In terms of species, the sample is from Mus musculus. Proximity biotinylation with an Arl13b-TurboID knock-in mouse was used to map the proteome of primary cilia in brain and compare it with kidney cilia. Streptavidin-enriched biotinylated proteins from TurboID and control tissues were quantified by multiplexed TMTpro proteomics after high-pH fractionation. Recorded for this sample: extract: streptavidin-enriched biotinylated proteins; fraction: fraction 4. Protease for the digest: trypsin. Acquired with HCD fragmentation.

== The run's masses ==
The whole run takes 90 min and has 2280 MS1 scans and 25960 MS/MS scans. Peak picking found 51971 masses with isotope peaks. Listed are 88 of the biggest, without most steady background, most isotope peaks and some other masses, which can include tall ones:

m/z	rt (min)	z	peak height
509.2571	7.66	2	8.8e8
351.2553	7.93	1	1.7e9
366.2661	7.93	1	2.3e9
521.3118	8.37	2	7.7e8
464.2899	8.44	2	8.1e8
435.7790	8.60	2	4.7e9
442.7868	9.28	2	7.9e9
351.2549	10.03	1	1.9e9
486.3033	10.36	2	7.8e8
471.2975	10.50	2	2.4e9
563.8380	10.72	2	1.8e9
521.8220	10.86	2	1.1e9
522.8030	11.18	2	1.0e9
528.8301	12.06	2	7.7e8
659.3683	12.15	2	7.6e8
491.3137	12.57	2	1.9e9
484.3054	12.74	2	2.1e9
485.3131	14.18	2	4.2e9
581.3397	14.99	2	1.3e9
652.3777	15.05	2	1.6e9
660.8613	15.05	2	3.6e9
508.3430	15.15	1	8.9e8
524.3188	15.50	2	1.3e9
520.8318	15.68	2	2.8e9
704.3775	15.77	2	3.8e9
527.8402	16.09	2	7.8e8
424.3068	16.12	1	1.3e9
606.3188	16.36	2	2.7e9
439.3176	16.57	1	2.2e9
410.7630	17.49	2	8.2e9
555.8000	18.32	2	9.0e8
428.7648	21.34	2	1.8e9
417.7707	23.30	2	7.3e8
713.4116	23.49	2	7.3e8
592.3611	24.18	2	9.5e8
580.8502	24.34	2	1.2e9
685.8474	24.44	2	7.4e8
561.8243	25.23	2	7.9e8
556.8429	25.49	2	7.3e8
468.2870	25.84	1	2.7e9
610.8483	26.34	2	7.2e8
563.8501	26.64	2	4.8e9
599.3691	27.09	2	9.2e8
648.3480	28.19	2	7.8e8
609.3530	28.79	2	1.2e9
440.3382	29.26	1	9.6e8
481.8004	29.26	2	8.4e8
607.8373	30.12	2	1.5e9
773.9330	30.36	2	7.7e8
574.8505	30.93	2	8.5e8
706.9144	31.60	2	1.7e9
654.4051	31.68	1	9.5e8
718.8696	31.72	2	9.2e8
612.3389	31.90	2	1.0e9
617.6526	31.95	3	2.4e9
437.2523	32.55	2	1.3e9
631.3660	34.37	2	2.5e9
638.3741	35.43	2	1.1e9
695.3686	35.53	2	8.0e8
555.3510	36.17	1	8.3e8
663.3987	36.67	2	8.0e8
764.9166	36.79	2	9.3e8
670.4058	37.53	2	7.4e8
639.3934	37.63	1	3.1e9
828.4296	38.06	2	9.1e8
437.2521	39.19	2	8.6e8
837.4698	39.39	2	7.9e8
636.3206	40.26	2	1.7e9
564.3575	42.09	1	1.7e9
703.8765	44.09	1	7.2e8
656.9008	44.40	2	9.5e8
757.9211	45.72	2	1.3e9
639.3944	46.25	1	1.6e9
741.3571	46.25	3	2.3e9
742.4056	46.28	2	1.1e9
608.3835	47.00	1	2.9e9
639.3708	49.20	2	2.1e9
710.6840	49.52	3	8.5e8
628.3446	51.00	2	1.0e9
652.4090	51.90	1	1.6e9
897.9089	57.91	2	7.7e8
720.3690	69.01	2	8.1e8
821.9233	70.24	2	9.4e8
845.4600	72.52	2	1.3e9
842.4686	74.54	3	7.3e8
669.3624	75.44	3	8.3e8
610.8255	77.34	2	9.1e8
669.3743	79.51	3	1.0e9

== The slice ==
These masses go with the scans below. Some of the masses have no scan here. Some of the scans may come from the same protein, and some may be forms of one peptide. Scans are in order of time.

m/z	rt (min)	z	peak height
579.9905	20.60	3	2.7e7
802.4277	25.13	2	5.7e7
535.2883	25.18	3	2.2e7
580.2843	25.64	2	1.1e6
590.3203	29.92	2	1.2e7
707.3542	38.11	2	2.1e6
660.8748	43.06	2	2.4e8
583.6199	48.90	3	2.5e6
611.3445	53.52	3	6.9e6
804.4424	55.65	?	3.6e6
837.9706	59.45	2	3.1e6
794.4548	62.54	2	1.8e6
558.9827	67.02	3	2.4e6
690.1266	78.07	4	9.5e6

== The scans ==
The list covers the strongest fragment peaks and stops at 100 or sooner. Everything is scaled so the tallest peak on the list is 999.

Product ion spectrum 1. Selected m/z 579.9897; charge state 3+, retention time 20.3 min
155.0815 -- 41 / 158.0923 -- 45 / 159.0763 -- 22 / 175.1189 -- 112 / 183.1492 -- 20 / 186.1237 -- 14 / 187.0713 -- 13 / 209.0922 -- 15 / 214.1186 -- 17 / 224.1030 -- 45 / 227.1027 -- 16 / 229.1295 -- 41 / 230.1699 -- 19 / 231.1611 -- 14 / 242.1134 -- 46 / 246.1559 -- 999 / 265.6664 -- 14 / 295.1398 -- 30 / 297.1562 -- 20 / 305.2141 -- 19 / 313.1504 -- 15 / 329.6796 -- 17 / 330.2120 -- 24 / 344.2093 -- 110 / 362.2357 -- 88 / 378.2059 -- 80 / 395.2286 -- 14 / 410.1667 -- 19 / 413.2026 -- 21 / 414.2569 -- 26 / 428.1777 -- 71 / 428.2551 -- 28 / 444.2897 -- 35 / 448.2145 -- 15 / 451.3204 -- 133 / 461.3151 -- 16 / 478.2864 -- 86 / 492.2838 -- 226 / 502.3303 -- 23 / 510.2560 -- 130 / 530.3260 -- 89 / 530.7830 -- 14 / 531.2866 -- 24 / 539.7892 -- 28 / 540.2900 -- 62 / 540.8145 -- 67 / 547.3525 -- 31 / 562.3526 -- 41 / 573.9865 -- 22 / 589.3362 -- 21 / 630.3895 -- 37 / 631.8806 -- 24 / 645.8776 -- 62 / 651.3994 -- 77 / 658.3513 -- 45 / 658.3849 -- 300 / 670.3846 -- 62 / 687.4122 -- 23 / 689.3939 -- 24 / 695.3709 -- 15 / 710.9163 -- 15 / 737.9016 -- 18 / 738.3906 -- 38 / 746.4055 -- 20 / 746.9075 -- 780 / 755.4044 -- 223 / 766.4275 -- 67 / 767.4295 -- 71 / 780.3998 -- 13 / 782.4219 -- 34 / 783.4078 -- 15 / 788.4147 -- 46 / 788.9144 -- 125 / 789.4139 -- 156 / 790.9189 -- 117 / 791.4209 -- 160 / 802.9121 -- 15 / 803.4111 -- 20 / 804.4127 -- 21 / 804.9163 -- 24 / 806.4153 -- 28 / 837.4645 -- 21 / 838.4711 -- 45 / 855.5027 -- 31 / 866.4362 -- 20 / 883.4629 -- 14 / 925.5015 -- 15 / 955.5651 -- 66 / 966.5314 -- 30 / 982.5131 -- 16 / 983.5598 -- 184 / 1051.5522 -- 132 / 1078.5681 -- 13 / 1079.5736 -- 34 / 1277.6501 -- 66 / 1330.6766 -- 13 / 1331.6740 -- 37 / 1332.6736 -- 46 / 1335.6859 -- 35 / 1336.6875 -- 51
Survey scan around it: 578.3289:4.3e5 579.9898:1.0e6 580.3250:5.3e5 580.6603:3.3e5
What it could be:
1) [+304.2071]-RPEPAQPPISDAR - 0.99
Interpreted peaks: y1-NH3 = 158.0923 | int. DA-CO = 159.0763 | y1 = 175.1189 | int. DA = 187.0713 | int. PE-H2O = 209.0922 | int. PE = 227.1027 | y2-NH3 = 229.1295 | b1++ = 231.1611 | y2 = 246.1559 | int. PAQ = 297.1562 | intact tag = 305.2141 | y6++ = 329.6796 | b3++ = 344.2093 | y7++ = 378.2059 | int. PPIS = 395.2286 | int. PISD = 413.2026 | b5++ = 428.2551 | y4 = 448.2145 | b1 = 461.3151 | b6++ = 492.2838 | int. PPISD = 510.2560 | b7++ = 540.8145 | precursor-H2O+++ = 573.9865 | b8++ = 589.3362 | b9++ = 645.8776 | y6 = 658.3513 | b3-NH3 = 670.3846 | b3 = 687.4122 | b10++ = 689.3939 | b11-H2O++ = 737.9016 | b11++ = 746.9075 | y7 = 755.4044 | b4-NH3 = 767.4295 | b12++ = 782.4219 | b5-NH3 = 838.4711 | b5 = 855.5027 | y8-NH3 = 866.4362 | y8 = 883.4629 | a6 = 955.5651 | b6-NH3 = 966.5314 | b6 = 983.5598 | y10 = 1051.5522 | y12 = 1277.6501

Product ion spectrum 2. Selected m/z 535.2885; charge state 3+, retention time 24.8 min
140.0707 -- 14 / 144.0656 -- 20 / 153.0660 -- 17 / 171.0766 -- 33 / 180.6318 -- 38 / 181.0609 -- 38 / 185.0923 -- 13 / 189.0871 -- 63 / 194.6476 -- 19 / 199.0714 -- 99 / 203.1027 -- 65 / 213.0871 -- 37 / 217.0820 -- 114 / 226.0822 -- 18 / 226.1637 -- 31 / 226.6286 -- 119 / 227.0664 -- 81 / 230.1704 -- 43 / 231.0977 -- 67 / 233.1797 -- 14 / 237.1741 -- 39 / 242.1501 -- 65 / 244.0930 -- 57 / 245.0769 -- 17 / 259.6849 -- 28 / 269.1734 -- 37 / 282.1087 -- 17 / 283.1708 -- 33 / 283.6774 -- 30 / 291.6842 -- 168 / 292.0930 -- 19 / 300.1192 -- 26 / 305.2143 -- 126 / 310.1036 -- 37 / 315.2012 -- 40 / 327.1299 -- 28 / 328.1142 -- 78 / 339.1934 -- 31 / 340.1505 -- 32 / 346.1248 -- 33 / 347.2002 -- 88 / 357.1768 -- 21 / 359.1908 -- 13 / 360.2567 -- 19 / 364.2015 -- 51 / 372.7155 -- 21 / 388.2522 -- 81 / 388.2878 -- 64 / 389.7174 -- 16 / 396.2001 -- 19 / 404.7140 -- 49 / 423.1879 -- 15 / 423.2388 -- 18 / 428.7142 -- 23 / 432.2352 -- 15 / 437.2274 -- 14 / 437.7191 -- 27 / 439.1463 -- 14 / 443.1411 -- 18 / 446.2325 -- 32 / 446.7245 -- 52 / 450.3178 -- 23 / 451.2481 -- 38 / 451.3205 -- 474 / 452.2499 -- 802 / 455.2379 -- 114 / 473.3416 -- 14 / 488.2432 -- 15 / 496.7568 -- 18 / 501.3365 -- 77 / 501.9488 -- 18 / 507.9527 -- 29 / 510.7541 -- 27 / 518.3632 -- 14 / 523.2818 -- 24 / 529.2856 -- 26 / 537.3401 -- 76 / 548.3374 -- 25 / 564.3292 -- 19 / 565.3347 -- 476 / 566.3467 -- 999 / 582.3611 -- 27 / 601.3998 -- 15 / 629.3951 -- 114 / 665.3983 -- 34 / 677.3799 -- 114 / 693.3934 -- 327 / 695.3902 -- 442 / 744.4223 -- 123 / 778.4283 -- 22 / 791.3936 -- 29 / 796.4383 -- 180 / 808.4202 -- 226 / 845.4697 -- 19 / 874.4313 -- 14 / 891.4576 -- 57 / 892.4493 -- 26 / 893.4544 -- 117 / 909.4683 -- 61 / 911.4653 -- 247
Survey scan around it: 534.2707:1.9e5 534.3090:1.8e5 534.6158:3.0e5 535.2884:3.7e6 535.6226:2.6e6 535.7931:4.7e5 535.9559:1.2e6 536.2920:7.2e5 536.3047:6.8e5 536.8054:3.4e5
What it could be:
1) [+304.2071]-M[+15.9949]LQDTEDK[+304.2071] - 0.99
Interpreted peaks: int. DT-CO = 189.0871 | int. DT-H2O = 199.0714 | int. TE-CO = 203.1027 | int. TE-H2O = 213.0871 | int. DT = 217.0820 | y1++ = 226.1637 | int. ED-H2O = 227.0664 | int. TE = 231.0977 | int. LQ = 242.1501 | int. QD = 244.0930 | int. ED = 245.0769 | y2++ = 283.6774 | intact tag = 305.2143 | int. DTE-H2O = 328.1142 | y3-H2O++ = 339.1934 | int. DTE = 346.1248 | int. LQD = 357.1768 | y4-H2O++ = 389.7174 | y1 = 451.3205 | b1 = 452.2499 | b2-CH4SO = 501.3365 | precursor-H2O+++ = 529.2856 | a2 = 537.3401 | y2-H2O = 548.3374 | b2 = 565.3347 | y2 = 566.3467 | b3-CH4SO = 629.3951 | a3 = 665.3983 | y3-H2O = 677.3799 | b3 = 693.3934 | y3 = 695.3902 | b4-CH4SO = 744.4223 | y4-H2O = 778.4283 | b4-NH3 = 791.3936 | y4 = 796.4383 | b4 = 808.4202 | b5-CH4SO = 845.4697 | b5-H2O = 891.4576 | b5-NH3 = 892.4493 | y5-H2O = 893.4544 | b5 = 909.4683 | y5 = 911.4653

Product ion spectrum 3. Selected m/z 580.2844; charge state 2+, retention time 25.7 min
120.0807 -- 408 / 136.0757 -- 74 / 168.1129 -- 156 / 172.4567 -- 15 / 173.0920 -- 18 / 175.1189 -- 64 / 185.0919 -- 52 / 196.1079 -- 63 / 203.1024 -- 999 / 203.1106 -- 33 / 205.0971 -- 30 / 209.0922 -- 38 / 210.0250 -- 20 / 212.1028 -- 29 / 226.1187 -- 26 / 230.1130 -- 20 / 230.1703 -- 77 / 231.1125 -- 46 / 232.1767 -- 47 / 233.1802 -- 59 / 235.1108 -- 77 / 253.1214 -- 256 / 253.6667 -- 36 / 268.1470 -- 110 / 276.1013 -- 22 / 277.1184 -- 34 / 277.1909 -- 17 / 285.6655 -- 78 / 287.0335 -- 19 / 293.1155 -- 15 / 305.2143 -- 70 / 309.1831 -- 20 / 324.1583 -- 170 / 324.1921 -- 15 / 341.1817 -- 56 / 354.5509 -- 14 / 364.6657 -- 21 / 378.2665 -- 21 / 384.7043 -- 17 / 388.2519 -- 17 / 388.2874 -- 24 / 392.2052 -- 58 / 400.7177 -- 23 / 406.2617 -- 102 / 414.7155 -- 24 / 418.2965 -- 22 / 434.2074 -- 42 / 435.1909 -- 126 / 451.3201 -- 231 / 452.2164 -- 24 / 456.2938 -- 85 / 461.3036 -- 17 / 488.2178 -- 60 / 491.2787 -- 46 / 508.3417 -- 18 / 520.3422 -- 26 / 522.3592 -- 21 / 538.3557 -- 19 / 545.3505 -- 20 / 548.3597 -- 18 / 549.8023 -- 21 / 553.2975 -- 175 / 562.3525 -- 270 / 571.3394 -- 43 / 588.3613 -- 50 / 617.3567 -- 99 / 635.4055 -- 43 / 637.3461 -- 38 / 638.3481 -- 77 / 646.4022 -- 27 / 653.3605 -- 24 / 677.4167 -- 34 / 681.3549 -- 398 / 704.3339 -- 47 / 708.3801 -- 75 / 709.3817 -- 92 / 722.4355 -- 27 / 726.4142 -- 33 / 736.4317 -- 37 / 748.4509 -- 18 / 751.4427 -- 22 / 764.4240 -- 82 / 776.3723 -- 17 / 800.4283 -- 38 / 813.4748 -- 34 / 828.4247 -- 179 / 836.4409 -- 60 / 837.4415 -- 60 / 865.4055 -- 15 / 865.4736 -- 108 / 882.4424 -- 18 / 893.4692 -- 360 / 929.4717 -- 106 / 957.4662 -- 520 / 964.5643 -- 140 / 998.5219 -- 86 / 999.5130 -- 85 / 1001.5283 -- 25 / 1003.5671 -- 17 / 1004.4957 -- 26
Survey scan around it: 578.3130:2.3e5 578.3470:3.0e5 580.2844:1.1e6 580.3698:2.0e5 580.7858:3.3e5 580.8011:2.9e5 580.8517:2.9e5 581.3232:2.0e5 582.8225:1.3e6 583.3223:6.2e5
What it could be: unidentified

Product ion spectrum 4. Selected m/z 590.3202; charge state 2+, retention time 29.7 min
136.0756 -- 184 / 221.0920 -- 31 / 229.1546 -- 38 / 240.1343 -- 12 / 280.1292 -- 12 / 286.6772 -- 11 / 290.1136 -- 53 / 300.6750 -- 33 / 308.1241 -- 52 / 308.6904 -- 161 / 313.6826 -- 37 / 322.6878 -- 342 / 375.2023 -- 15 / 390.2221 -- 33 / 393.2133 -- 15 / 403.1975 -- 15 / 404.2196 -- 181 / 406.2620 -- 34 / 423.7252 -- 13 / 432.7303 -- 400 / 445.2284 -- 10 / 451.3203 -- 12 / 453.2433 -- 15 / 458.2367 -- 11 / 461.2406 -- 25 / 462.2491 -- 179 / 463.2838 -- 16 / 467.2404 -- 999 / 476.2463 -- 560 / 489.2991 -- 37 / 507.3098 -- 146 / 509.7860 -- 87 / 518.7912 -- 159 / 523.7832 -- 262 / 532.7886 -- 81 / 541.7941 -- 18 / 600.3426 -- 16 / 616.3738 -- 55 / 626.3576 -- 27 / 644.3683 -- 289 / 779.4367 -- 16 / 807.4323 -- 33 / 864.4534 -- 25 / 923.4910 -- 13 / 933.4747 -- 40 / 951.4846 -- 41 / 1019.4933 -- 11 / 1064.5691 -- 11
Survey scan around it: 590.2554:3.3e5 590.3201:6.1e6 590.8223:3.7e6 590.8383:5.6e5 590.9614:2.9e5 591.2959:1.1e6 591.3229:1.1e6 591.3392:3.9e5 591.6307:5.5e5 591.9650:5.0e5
What it could be:
1) [+304.2071]-TTHYGSLP - 0.99
Interpreted peaks: imm(Y) = 136.0756 | int. YG = 221.0920 | y2 = 229.1546 | int. YGS-H2O = 290.1136 | int. YGS = 308.1241 | b4++ = 404.2196 | b1 = 406.2620 | b5-H2O++ = 423.7252 | b5++ = 432.7303 | b6-H2O++ = 467.2404 | b6++ = 476.2463 | b2-H2O = 489.2991 | b2 = 507.3098 | b7-H2O++ = 523.7832 | b7++ = 532.7886 | a3 = 616.3738 | b3-H2O = 626.3576 | b3 = 644.3683 | a4 = 779.4367 | b4 = 807.4323 | b5 = 864.4534 | a6 = 923.4910 | b6-H2O = 933.4747 | b6 = 951.4846 | b7 = 1064.5691

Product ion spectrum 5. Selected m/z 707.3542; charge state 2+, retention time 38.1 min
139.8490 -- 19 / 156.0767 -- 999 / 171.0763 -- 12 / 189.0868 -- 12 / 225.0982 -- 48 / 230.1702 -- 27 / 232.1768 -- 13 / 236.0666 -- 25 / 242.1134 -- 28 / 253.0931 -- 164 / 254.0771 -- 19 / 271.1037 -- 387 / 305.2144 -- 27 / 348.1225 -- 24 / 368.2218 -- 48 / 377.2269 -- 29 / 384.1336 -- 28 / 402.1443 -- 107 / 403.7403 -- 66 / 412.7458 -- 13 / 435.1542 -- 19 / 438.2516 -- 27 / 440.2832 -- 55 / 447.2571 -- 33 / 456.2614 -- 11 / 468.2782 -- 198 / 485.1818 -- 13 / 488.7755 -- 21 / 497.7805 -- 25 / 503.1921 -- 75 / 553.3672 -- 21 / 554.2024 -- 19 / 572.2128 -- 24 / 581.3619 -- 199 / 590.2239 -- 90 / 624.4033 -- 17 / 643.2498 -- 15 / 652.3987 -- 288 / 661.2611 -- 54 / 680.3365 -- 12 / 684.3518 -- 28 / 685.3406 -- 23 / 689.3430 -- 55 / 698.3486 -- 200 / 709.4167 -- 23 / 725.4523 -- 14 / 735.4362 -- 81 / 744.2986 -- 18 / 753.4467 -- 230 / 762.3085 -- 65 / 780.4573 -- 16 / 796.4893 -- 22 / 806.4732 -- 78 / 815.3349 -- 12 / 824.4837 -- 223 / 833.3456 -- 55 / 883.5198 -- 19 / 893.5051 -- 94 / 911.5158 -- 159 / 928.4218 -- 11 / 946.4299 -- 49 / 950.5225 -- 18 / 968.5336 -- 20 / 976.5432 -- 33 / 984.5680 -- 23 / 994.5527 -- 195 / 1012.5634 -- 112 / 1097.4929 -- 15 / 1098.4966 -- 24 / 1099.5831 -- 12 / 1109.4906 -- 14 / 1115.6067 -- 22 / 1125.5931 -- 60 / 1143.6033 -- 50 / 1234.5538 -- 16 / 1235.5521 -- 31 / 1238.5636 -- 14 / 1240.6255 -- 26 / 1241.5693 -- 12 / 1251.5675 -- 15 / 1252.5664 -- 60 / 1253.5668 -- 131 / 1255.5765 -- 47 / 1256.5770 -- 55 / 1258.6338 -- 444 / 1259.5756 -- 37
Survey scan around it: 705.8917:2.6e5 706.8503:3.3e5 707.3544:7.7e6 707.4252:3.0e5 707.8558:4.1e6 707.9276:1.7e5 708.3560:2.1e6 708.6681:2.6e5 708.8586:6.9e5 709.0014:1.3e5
What it could be:
1) [+304.2071]-YLATASTMDH - 0.99
Interpreted peaks: y1 = 156.0767 | int. ST-H2O = 171.0763 | int. ST = 189.0868 | y2-H2O = 253.0931 | y2 = 271.1037 | intact tag = 305.2144 | int. TMD = 348.1225 | y3-H2O = 384.1336 | y3 = 402.1443 | int. STMD = 435.1542 | a1 = 440.2832 | b1 = 468.2782 | y4-H2O = 485.1818 | y4 = 503.1921 | a2 = 553.3672 | y5-H2O = 572.2128 | b2 = 581.3619 | y5 = 590.2239 | a3 = 624.4033 | y6-H2O = 643.2498 | b3 = 652.3987 | y6 = 661.2611 | precursor-H2O++ = 698.3486 | a4 = 725.4523 | b4-H2O = 735.4362 | y7-H2O = 744.2986 | b4 = 753.4467 | y7 = 762.3085 | a5 = 796.4893 | b5-H2O = 806.4732 | y8-H2O = 815.3349 | b5 = 824.4837 | y8 = 833.3456 | a6 = 883.5198 | b6-H2O = 893.5051 | b6 = 911.5158 | y9-H2O = 928.4218 | y9 = 946.4299 | a7 = 984.5680 | b7-H2O = 994.5527 | b7 = 1012.5634 | a8 = 1115.6067 | b8-H2O = 1125.5931 | b8 = 1143.6033 | b9-H2O = 1240.6255 | b9 = 1258.6338

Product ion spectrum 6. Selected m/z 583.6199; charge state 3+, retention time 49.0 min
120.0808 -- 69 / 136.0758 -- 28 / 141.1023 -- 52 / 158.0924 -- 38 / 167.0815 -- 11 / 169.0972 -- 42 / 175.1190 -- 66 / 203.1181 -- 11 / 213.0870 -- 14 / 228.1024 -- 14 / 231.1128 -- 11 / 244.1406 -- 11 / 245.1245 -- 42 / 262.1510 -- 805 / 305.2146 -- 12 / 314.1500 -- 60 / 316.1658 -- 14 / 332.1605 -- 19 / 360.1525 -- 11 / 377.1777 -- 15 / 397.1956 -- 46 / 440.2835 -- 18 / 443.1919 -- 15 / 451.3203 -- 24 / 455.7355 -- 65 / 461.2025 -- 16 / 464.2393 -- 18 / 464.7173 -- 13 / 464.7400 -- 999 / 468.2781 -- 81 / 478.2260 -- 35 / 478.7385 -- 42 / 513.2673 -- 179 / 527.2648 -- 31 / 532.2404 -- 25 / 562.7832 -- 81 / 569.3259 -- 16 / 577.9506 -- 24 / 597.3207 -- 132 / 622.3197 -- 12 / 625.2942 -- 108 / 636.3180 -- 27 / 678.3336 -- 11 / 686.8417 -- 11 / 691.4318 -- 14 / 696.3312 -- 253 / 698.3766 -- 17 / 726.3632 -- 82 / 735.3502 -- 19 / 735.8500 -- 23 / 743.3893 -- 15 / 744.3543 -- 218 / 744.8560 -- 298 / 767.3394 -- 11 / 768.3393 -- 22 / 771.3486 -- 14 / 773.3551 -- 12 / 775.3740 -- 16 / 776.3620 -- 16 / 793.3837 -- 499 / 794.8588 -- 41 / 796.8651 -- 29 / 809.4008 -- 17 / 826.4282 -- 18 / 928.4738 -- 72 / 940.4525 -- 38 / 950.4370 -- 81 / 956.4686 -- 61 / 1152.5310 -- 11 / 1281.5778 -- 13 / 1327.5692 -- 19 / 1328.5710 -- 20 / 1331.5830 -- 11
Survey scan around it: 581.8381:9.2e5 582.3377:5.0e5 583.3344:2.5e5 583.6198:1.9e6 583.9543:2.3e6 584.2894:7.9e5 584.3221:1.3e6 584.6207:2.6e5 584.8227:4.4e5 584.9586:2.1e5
What it could be:
1) [+304.2071]-YEEMVPAFTDSR - 0.75
Interpreted peaks: imm(F) = 120.0808 | imm(Y) = 136.0758 | int. PA-CO = 141.1023 | y1-NH3 = 158.0924 | int. PA = 169.0972 | y1 = 175.1190 | y2-H2O = 244.1406 | y2-NH3 = 245.1245 | y2 = 262.1510 | intact tag = 305.2146 | int. PAF = 316.1658 | y3-NH3 = 360.1525 | y3 = 377.1777 | y7++ = 397.1956 | a1 = 440.2835 | y4-NH3 = 461.2025 | b1 = 468.2781 | y4 = 478.2260 | int. PAFTD = 532.2404 | a2 = 569.3259 | precursor-NH3+++ = 577.9506 | b2 = 597.3207 | y5 = 625.2942 | y6 = 696.3312 | b3 = 726.3632 | y7-H2O = 775.3740 | y7-NH3 = 776.3620 | y7 = 793.3837 | a5 = 928.4738 | b5 = 956.4686 | y10 = 1152.5310 | y11 = 1281.5778

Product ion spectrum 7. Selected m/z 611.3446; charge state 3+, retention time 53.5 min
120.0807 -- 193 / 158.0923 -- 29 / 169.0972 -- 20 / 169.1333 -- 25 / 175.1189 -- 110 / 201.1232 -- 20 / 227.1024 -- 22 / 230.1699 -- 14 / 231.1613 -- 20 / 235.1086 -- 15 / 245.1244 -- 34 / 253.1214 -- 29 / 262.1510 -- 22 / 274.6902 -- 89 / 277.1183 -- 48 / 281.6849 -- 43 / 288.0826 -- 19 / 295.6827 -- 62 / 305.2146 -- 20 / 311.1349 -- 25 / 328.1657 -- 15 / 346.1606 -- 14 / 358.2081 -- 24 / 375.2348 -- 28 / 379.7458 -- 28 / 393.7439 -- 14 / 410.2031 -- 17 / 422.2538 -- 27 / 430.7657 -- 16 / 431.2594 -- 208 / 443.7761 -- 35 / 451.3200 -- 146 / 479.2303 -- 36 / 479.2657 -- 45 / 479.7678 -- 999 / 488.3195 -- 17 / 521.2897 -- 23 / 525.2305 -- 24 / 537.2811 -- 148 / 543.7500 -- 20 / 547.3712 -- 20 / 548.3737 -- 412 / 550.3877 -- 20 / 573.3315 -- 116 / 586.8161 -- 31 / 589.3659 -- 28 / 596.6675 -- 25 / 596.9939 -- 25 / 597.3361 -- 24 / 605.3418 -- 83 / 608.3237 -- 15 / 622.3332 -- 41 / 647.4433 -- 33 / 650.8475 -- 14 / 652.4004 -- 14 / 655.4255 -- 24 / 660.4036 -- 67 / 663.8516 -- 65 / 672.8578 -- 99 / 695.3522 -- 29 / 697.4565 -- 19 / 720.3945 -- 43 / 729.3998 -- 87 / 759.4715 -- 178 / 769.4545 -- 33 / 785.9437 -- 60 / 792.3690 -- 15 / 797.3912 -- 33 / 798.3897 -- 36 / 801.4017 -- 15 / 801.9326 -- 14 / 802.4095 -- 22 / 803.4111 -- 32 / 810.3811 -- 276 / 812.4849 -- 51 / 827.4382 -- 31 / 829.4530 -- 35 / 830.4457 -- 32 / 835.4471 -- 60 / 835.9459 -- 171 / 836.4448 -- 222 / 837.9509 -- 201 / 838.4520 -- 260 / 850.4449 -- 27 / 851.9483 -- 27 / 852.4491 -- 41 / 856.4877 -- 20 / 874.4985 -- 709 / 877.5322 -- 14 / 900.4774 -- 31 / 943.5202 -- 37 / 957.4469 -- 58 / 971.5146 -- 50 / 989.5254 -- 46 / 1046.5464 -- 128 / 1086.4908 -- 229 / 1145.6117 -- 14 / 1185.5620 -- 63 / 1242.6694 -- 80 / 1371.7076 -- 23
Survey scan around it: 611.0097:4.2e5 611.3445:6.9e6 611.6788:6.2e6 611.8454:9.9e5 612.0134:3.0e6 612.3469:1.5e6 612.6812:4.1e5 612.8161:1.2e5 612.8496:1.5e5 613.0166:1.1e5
What it could be:
1) [+304.2071]-REPVGN[+0.9840]DVATILSR - 0.99
Interpreted peaks: y1-NH3 = 158.0923 | y1 = 175.1189 | int. LS = 201.1232 | int. EP = 227.1024 | b1++ = 231.1613 | y2-NH3 = 245.1244 | y2 = 262.1510 | int. GN[+0.9840]D = 288.0826 | b2++ = 295.6827 | intact tag = 305.2146 | y3-NH3 = 358.2081 | y3 = 375.2348 | b4++ = 393.7439 | b5++ = 422.2538 | b6++ = 479.7678 | y4 = 488.3195 | b7++ = 537.2811 | b2-NH3 = 573.3315 | b8++ = 586.8161 | y5 = 589.3659 | precursor-H2O+++ = 605.3418 | b9++ = 622.3332 | y6 = 660.4036 | b10-H2O++ = 663.8516 | b10++ = 672.8578 | b11-H2O++ = 720.3945 | b11++ = 729.3998 | y7 = 759.4715 | b4-NH3 = 769.4545 | b12++ = 785.9437 | b13++ = 829.4530 | y8-H2O = 856.4877 | y8 = 874.4985 | y9-H2O = 971.5146 | y9 = 989.5254 | y10 = 1046.5464 | y11 = 1145.6117 | y12 = 1242.6694 | y13 = 1371.7076

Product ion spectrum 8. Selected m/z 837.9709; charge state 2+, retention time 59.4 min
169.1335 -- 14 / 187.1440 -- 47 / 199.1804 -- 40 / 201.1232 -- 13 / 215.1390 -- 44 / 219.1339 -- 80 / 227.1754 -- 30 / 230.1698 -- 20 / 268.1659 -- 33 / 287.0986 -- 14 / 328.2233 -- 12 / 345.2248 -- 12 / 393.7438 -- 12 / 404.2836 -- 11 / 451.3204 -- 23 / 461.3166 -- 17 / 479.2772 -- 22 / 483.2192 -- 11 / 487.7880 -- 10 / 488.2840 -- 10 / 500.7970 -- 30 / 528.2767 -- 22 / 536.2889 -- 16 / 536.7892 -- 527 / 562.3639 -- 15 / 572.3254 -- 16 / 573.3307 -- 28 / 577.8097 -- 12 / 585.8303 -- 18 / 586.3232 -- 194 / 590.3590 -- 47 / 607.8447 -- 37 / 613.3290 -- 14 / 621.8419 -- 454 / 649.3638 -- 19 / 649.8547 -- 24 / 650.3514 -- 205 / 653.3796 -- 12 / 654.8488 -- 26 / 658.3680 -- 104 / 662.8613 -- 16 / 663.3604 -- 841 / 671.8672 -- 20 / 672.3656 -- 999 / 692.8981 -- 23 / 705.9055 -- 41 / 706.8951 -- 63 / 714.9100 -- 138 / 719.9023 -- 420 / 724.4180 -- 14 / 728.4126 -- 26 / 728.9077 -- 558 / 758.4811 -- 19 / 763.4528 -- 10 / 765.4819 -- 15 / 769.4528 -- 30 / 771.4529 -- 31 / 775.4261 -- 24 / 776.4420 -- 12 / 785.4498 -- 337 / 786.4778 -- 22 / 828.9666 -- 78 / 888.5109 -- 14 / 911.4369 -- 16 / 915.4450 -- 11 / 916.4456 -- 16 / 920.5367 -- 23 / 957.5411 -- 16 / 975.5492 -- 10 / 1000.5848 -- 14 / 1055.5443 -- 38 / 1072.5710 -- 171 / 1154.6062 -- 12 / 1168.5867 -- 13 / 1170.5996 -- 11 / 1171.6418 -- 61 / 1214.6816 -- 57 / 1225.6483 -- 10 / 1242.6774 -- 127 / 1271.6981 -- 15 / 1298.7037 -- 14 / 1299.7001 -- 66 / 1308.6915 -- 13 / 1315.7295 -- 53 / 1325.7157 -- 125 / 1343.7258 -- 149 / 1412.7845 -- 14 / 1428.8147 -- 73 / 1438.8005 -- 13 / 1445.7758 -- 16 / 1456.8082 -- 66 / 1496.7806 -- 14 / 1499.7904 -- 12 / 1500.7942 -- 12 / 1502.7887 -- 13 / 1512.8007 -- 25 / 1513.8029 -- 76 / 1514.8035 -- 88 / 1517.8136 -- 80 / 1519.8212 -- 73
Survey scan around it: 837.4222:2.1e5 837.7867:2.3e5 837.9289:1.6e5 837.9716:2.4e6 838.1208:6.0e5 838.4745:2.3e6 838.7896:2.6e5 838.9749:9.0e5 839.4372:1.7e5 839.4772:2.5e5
What it could be:
1) [+304.2071]-REPVGNDVATILS - 0.99
Interpreted peaks: int. TI-CO = 187.1440 | int. IL-CO = 199.1804 | y2-H2O = 201.1232 | int. TI = 215.1390 | y2 = 219.1339 | int. IL = 227.1754 | int. GND = 287.0986 | int. TIL = 328.2233 | b1 = 461.3166 | b6++ = 479.2772 | int. PVGND = 483.2192 | b7-NH3++ = 528.2767 | b7++ = 536.7892 | a2 = 562.3639 | b2-NH3 = 573.3307 | b8-NH3++ = 577.8097 | b8++ = 586.3232 | b2 = 590.3590 | b9-NH3++ = 613.3290 | b9++ = 621.8419 | b10-H2O++ = 663.3604 | b10++ = 672.3656 | b11-H2O++ = 719.9023 | b11++ = 728.9077 | a4 = 758.4811 | b4-NH3 = 769.4528 | b12-H2O++ = 776.4420 | b12++ = 785.4498 | b4 = 786.4778 | precursor-H2O++ = 828.9666 | b6 = 957.5411 | b7-NH3 = 1055.5443 | b7 = 1072.5710 | b8-NH3 = 1154.6062 | b8 = 1171.6418 | a9 = 1214.6816 | b9-NH3 = 1225.6483 | b9 = 1242.6774 | a10 = 1315.7295 | b10-H2O = 1325.7157 | b10 = 1343.7258 | a11 = 1428.8147 | b11-H2O = 1438.8005 | b11 = 1456.8082

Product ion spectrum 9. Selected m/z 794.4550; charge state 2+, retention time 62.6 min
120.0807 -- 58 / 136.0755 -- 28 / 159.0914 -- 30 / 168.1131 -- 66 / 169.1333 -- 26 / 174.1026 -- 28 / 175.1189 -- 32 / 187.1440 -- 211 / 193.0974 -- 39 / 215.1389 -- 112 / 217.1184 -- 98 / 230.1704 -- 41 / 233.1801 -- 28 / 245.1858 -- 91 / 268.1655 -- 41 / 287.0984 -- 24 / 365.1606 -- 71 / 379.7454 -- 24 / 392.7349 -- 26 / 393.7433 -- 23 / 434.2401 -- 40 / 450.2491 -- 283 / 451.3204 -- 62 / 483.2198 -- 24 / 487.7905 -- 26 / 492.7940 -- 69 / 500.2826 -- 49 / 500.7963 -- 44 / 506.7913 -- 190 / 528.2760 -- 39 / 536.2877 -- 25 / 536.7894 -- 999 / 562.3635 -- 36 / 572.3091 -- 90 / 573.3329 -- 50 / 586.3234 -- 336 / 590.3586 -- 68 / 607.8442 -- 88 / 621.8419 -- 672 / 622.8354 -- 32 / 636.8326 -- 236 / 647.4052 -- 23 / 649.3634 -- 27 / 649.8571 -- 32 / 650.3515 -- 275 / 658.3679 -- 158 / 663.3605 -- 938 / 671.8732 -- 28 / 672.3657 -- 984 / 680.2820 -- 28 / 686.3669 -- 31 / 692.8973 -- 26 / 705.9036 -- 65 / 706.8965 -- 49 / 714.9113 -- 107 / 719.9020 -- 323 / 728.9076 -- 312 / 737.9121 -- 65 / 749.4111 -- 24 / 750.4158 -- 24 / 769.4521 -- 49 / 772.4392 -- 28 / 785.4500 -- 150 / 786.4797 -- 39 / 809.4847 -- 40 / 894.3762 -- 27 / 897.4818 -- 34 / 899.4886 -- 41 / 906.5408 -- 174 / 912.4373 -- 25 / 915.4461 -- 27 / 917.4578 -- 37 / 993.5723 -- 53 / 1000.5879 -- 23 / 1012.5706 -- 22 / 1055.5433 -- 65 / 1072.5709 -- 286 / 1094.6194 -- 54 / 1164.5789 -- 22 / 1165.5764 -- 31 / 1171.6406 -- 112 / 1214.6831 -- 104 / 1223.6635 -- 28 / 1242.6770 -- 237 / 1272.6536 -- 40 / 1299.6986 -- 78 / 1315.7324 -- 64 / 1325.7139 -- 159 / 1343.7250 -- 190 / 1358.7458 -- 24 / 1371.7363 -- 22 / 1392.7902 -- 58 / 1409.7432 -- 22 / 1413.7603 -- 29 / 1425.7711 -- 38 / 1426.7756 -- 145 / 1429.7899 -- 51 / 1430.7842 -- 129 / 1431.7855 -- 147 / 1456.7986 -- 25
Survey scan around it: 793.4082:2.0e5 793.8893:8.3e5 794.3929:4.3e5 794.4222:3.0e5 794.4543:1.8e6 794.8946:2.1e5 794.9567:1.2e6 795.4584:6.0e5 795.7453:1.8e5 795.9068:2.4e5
Relative to scan 8, the neutral mass is about 87.03 Da lighter. Shared peaks include scan 8's b8, b8++, b9, b9++, b10, b10++, b11 and b11++.
What it could be:
1) [+304.2071]-REPVGNDVATIL - 0.99
Interpreted peaks: int. TI-CO = 187.1440 | int. TI = 215.1389 | y2 = 245.1858 | int. GND = 287.0984 | int. PVGND = 483.2198 | b7-NH3++ = 528.2760 | b7++ = 536.7894 | a2 = 562.3635 | b2-NH3 = 573.3329 | b8++ = 586.3234 | b2 = 590.3586 | b9++ = 621.8419 | b10-H2O++ = 663.3605 | b10++ = 672.3657 | b11-H2O++ = 719.9020 | b11++ = 728.9076 | b4-NH3 = 769.4521 | precursor-H2O++ = 785.4500 | b4 = 786.4797 | b7-NH3 = 1055.5433 | b7 = 1072.5709 | b8 = 1171.6406 | a9 = 1214.6831 | b9 = 1242.6770 | a10 = 1315.7324 | b10-H2O = 1325.7139 | b10 = 1343.7250 | b11 = 1456.7986

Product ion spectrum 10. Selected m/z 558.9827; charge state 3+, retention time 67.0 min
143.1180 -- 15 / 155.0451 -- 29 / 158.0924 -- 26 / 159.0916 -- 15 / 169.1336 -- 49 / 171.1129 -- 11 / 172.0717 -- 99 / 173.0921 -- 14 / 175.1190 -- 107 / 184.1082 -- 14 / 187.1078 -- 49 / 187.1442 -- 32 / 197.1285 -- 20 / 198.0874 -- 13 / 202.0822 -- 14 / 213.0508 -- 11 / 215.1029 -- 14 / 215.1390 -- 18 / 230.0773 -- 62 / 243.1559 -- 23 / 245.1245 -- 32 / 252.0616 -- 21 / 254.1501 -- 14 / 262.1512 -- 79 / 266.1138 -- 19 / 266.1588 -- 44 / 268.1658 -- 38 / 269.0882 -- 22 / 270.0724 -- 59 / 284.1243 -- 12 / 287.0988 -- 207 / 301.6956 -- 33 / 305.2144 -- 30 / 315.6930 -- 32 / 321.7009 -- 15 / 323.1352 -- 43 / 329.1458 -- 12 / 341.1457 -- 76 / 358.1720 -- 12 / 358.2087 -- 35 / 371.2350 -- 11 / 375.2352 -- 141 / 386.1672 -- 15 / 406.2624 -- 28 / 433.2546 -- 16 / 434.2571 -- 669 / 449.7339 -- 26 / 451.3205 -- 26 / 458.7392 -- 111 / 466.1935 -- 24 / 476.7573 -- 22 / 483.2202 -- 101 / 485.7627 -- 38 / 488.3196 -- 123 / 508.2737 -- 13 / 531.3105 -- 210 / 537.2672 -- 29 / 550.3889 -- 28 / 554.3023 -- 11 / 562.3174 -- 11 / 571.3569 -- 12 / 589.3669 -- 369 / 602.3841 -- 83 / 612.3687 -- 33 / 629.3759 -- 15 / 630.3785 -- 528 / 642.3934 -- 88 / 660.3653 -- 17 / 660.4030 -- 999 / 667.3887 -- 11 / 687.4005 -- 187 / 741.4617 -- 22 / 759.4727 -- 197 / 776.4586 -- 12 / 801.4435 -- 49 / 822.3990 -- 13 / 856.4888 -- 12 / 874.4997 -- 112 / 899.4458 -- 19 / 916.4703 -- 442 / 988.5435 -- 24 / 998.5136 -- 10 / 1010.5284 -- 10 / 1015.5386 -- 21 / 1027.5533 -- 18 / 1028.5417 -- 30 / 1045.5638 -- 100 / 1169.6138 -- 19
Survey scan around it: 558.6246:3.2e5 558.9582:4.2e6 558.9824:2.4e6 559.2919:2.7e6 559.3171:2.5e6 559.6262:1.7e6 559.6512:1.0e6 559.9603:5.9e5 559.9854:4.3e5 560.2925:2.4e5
Relative to scan 7, the neutral mass is about 157.09 Da lighter. Recurring here: that scan's y1, y2, y3, y4, y5, y6, y7 and y8. Moved by the same mass: scan 7's y11 to 988.5435 (y9 here).
What it could be:
1) [+304.2071]-EPVGNDVATILSR - 0.99
Interpreted peaks: int. VA-CO = 143.1180 | y1-NH3 = 158.0924 | int. PV-CO = 169.1336 | int. VA = 171.1129 | int. GN = 172.0717 | int. AT = 173.0921 | y1 = 175.1190 | int. DV-CO = 187.1078 | int. TI-CO = 187.1442 | int. PV = 197.1285 | int. ND-CO = 202.0822 | int. DV = 215.1029 | int. TI = 215.1390 | int. ND = 230.0773 | y2-NH3 = 245.1245 | int. PVG = 254.1501 | y2 = 262.1512 | int. GND = 287.0988 | intact tag = 305.2144 | y6-H2O++ = 321.7009 | int. NDV = 329.1458 | y3-NH3 = 358.2087 | y7-H2O++ = 371.2350 | y3 = 375.2352 | int. VGND = 386.1672 | a1 = 406.2624 | b1 = 434.2571 | int. PVGND = 483.2202 | y4 = 488.3196 | b2 = 531.3105 | y5-H2O = 571.3569 | y5 = 589.3669 | a3 = 602.3841 | b3-H2O = 612.3687 | b3 = 630.3785 | y6-H2O = 642.3934 | y6 = 660.4030 | b4 = 687.4005 | y7-H2O = 741.4617 | y7 = 759.4727 | b5 = 801.4435 | y8-H2O = 856.4888 | y8 = 874.4997 | b6-NH3 = 899.4458 | b6 = 916.4703 | y9 = 988.5435 | b7-NH3 = 998.5136 | b7 = 1015.5386 | y10-H2O = 1027.5533 | y10-NH3 = 1028.5417 | y10 = 1045.5638 | b9-H2O = 1169.6138

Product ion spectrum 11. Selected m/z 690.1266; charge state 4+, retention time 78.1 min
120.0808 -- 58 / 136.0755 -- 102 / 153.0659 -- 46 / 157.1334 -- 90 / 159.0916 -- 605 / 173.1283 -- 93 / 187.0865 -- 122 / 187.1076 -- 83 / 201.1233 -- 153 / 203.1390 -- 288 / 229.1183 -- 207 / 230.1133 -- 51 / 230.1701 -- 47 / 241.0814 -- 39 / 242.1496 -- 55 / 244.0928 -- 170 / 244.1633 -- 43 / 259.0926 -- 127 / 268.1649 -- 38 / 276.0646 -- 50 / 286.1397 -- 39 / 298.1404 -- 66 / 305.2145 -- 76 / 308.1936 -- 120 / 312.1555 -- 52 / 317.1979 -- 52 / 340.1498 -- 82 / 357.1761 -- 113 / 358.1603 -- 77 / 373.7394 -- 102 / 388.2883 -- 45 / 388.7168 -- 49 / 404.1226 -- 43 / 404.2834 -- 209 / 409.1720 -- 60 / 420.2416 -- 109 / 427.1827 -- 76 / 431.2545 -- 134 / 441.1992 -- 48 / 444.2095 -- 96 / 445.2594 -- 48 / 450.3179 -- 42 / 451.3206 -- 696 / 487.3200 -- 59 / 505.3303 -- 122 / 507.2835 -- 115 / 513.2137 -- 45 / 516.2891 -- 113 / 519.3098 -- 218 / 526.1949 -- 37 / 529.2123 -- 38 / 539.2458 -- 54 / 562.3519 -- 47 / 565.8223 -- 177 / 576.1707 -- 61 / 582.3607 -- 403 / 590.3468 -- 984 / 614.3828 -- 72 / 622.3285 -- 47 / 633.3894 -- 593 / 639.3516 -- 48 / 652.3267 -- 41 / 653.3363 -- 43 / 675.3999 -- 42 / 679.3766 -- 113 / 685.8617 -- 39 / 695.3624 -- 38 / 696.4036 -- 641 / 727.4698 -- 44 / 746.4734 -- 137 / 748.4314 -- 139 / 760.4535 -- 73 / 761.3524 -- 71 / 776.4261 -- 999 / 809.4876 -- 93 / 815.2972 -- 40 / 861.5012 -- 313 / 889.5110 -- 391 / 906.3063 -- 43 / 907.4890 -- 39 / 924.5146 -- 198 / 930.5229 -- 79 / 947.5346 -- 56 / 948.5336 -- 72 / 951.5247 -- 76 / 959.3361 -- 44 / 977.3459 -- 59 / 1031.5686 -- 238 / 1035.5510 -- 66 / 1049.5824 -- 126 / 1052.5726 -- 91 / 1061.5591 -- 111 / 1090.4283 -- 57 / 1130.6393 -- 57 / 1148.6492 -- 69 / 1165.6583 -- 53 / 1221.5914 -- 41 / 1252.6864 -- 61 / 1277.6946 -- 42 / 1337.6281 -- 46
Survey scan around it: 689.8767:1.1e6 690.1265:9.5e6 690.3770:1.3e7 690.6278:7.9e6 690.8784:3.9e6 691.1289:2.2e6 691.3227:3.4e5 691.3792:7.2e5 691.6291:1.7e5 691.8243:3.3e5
What it could be:
1) [+304.2071]-VTQLDSTVEEVSLQDINMK[+304.2071] - 0.99
Interpreted peaks: intact tag = 305.2145 | int. VEE-H2O = 340.1498 | int. QLD = 357.1761 | int. VEE = 358.1603 | b1 = 404.2834 | int. QLDS = 444.2095 | y1 = 451.3206 | b2-H2O = 487.3200 | b2 = 505.3303 | y2 = 582.3607 | b3 = 633.3894 | y3-NH3 = 679.3766 | y3 = 696.4036 | b4 = 746.4734 | y4 = 809.4876 | b5 = 861.5012 | y5-NH3 = 907.4890 | y5 = 924.5146 | b6-H2O = 930.5229 | b6 = 948.5336 | b7-H2O = 1031.5686 | y6-NH3 = 1035.5510 | b7 = 1049.5824 | y6 = 1052.5726 | b8-H2O = 1130.6393 | b8 = 1148.6492 | y7 = 1165.6583 | y8 = 1252.6864 | b9 = 1277.6946

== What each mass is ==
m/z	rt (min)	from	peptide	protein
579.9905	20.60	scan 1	[+304.2071]-RPEPAQPPISDAR	Wasf3
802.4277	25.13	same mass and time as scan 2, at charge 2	[+304.2071]-M[+15.9949]LQDTEDK[+304.2071]	Wasf3 (or a close relative)
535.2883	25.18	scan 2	[+304.2071]-M[+15.9949]LQDTEDK[+304.2071]	Wasf3 (or a close relative)
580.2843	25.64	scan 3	unknown	-
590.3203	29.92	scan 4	[+304.2071]-TTHYGSLP	Mbp
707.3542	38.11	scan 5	[+304.2071]-YLATASTMDH	Mbp
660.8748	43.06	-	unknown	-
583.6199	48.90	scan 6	[+304.2071]-YEEMVPAFTDSR (uncertain)	-
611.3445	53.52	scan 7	[+304.2071]-REPVGN[+0.9840]DVATILSR	Wasf3
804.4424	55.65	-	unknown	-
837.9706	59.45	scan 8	[+304.2071]-REPVGNDVATILS	Wasf3
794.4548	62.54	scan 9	[+304.2071]-REPVGNDVATIL	Wasf3
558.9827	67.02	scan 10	[+304.2071]-EPVGNDVATILSR	Wasf3
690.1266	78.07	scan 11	[+304.2071]-VTQLDSTVEEVSLQDINMK[+304.2071]	Wasf3

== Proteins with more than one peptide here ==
- Scans 1, 2, 7, 8, 9, 10 and 11: 7 peptides of Actin-binding protein WASF3 (Wasf3, Q8VHI6). These scans cover residues 80-98, 165-172, 428-440 and 466-479 of its 501 residues. 1 of the peptides could also come from a close relative.
- Scans 4 and 5: 2 peptides of Myelin basic protein (Mbp, P04370). These scans cover residues 146-155 and 196-203 of its 250 residues.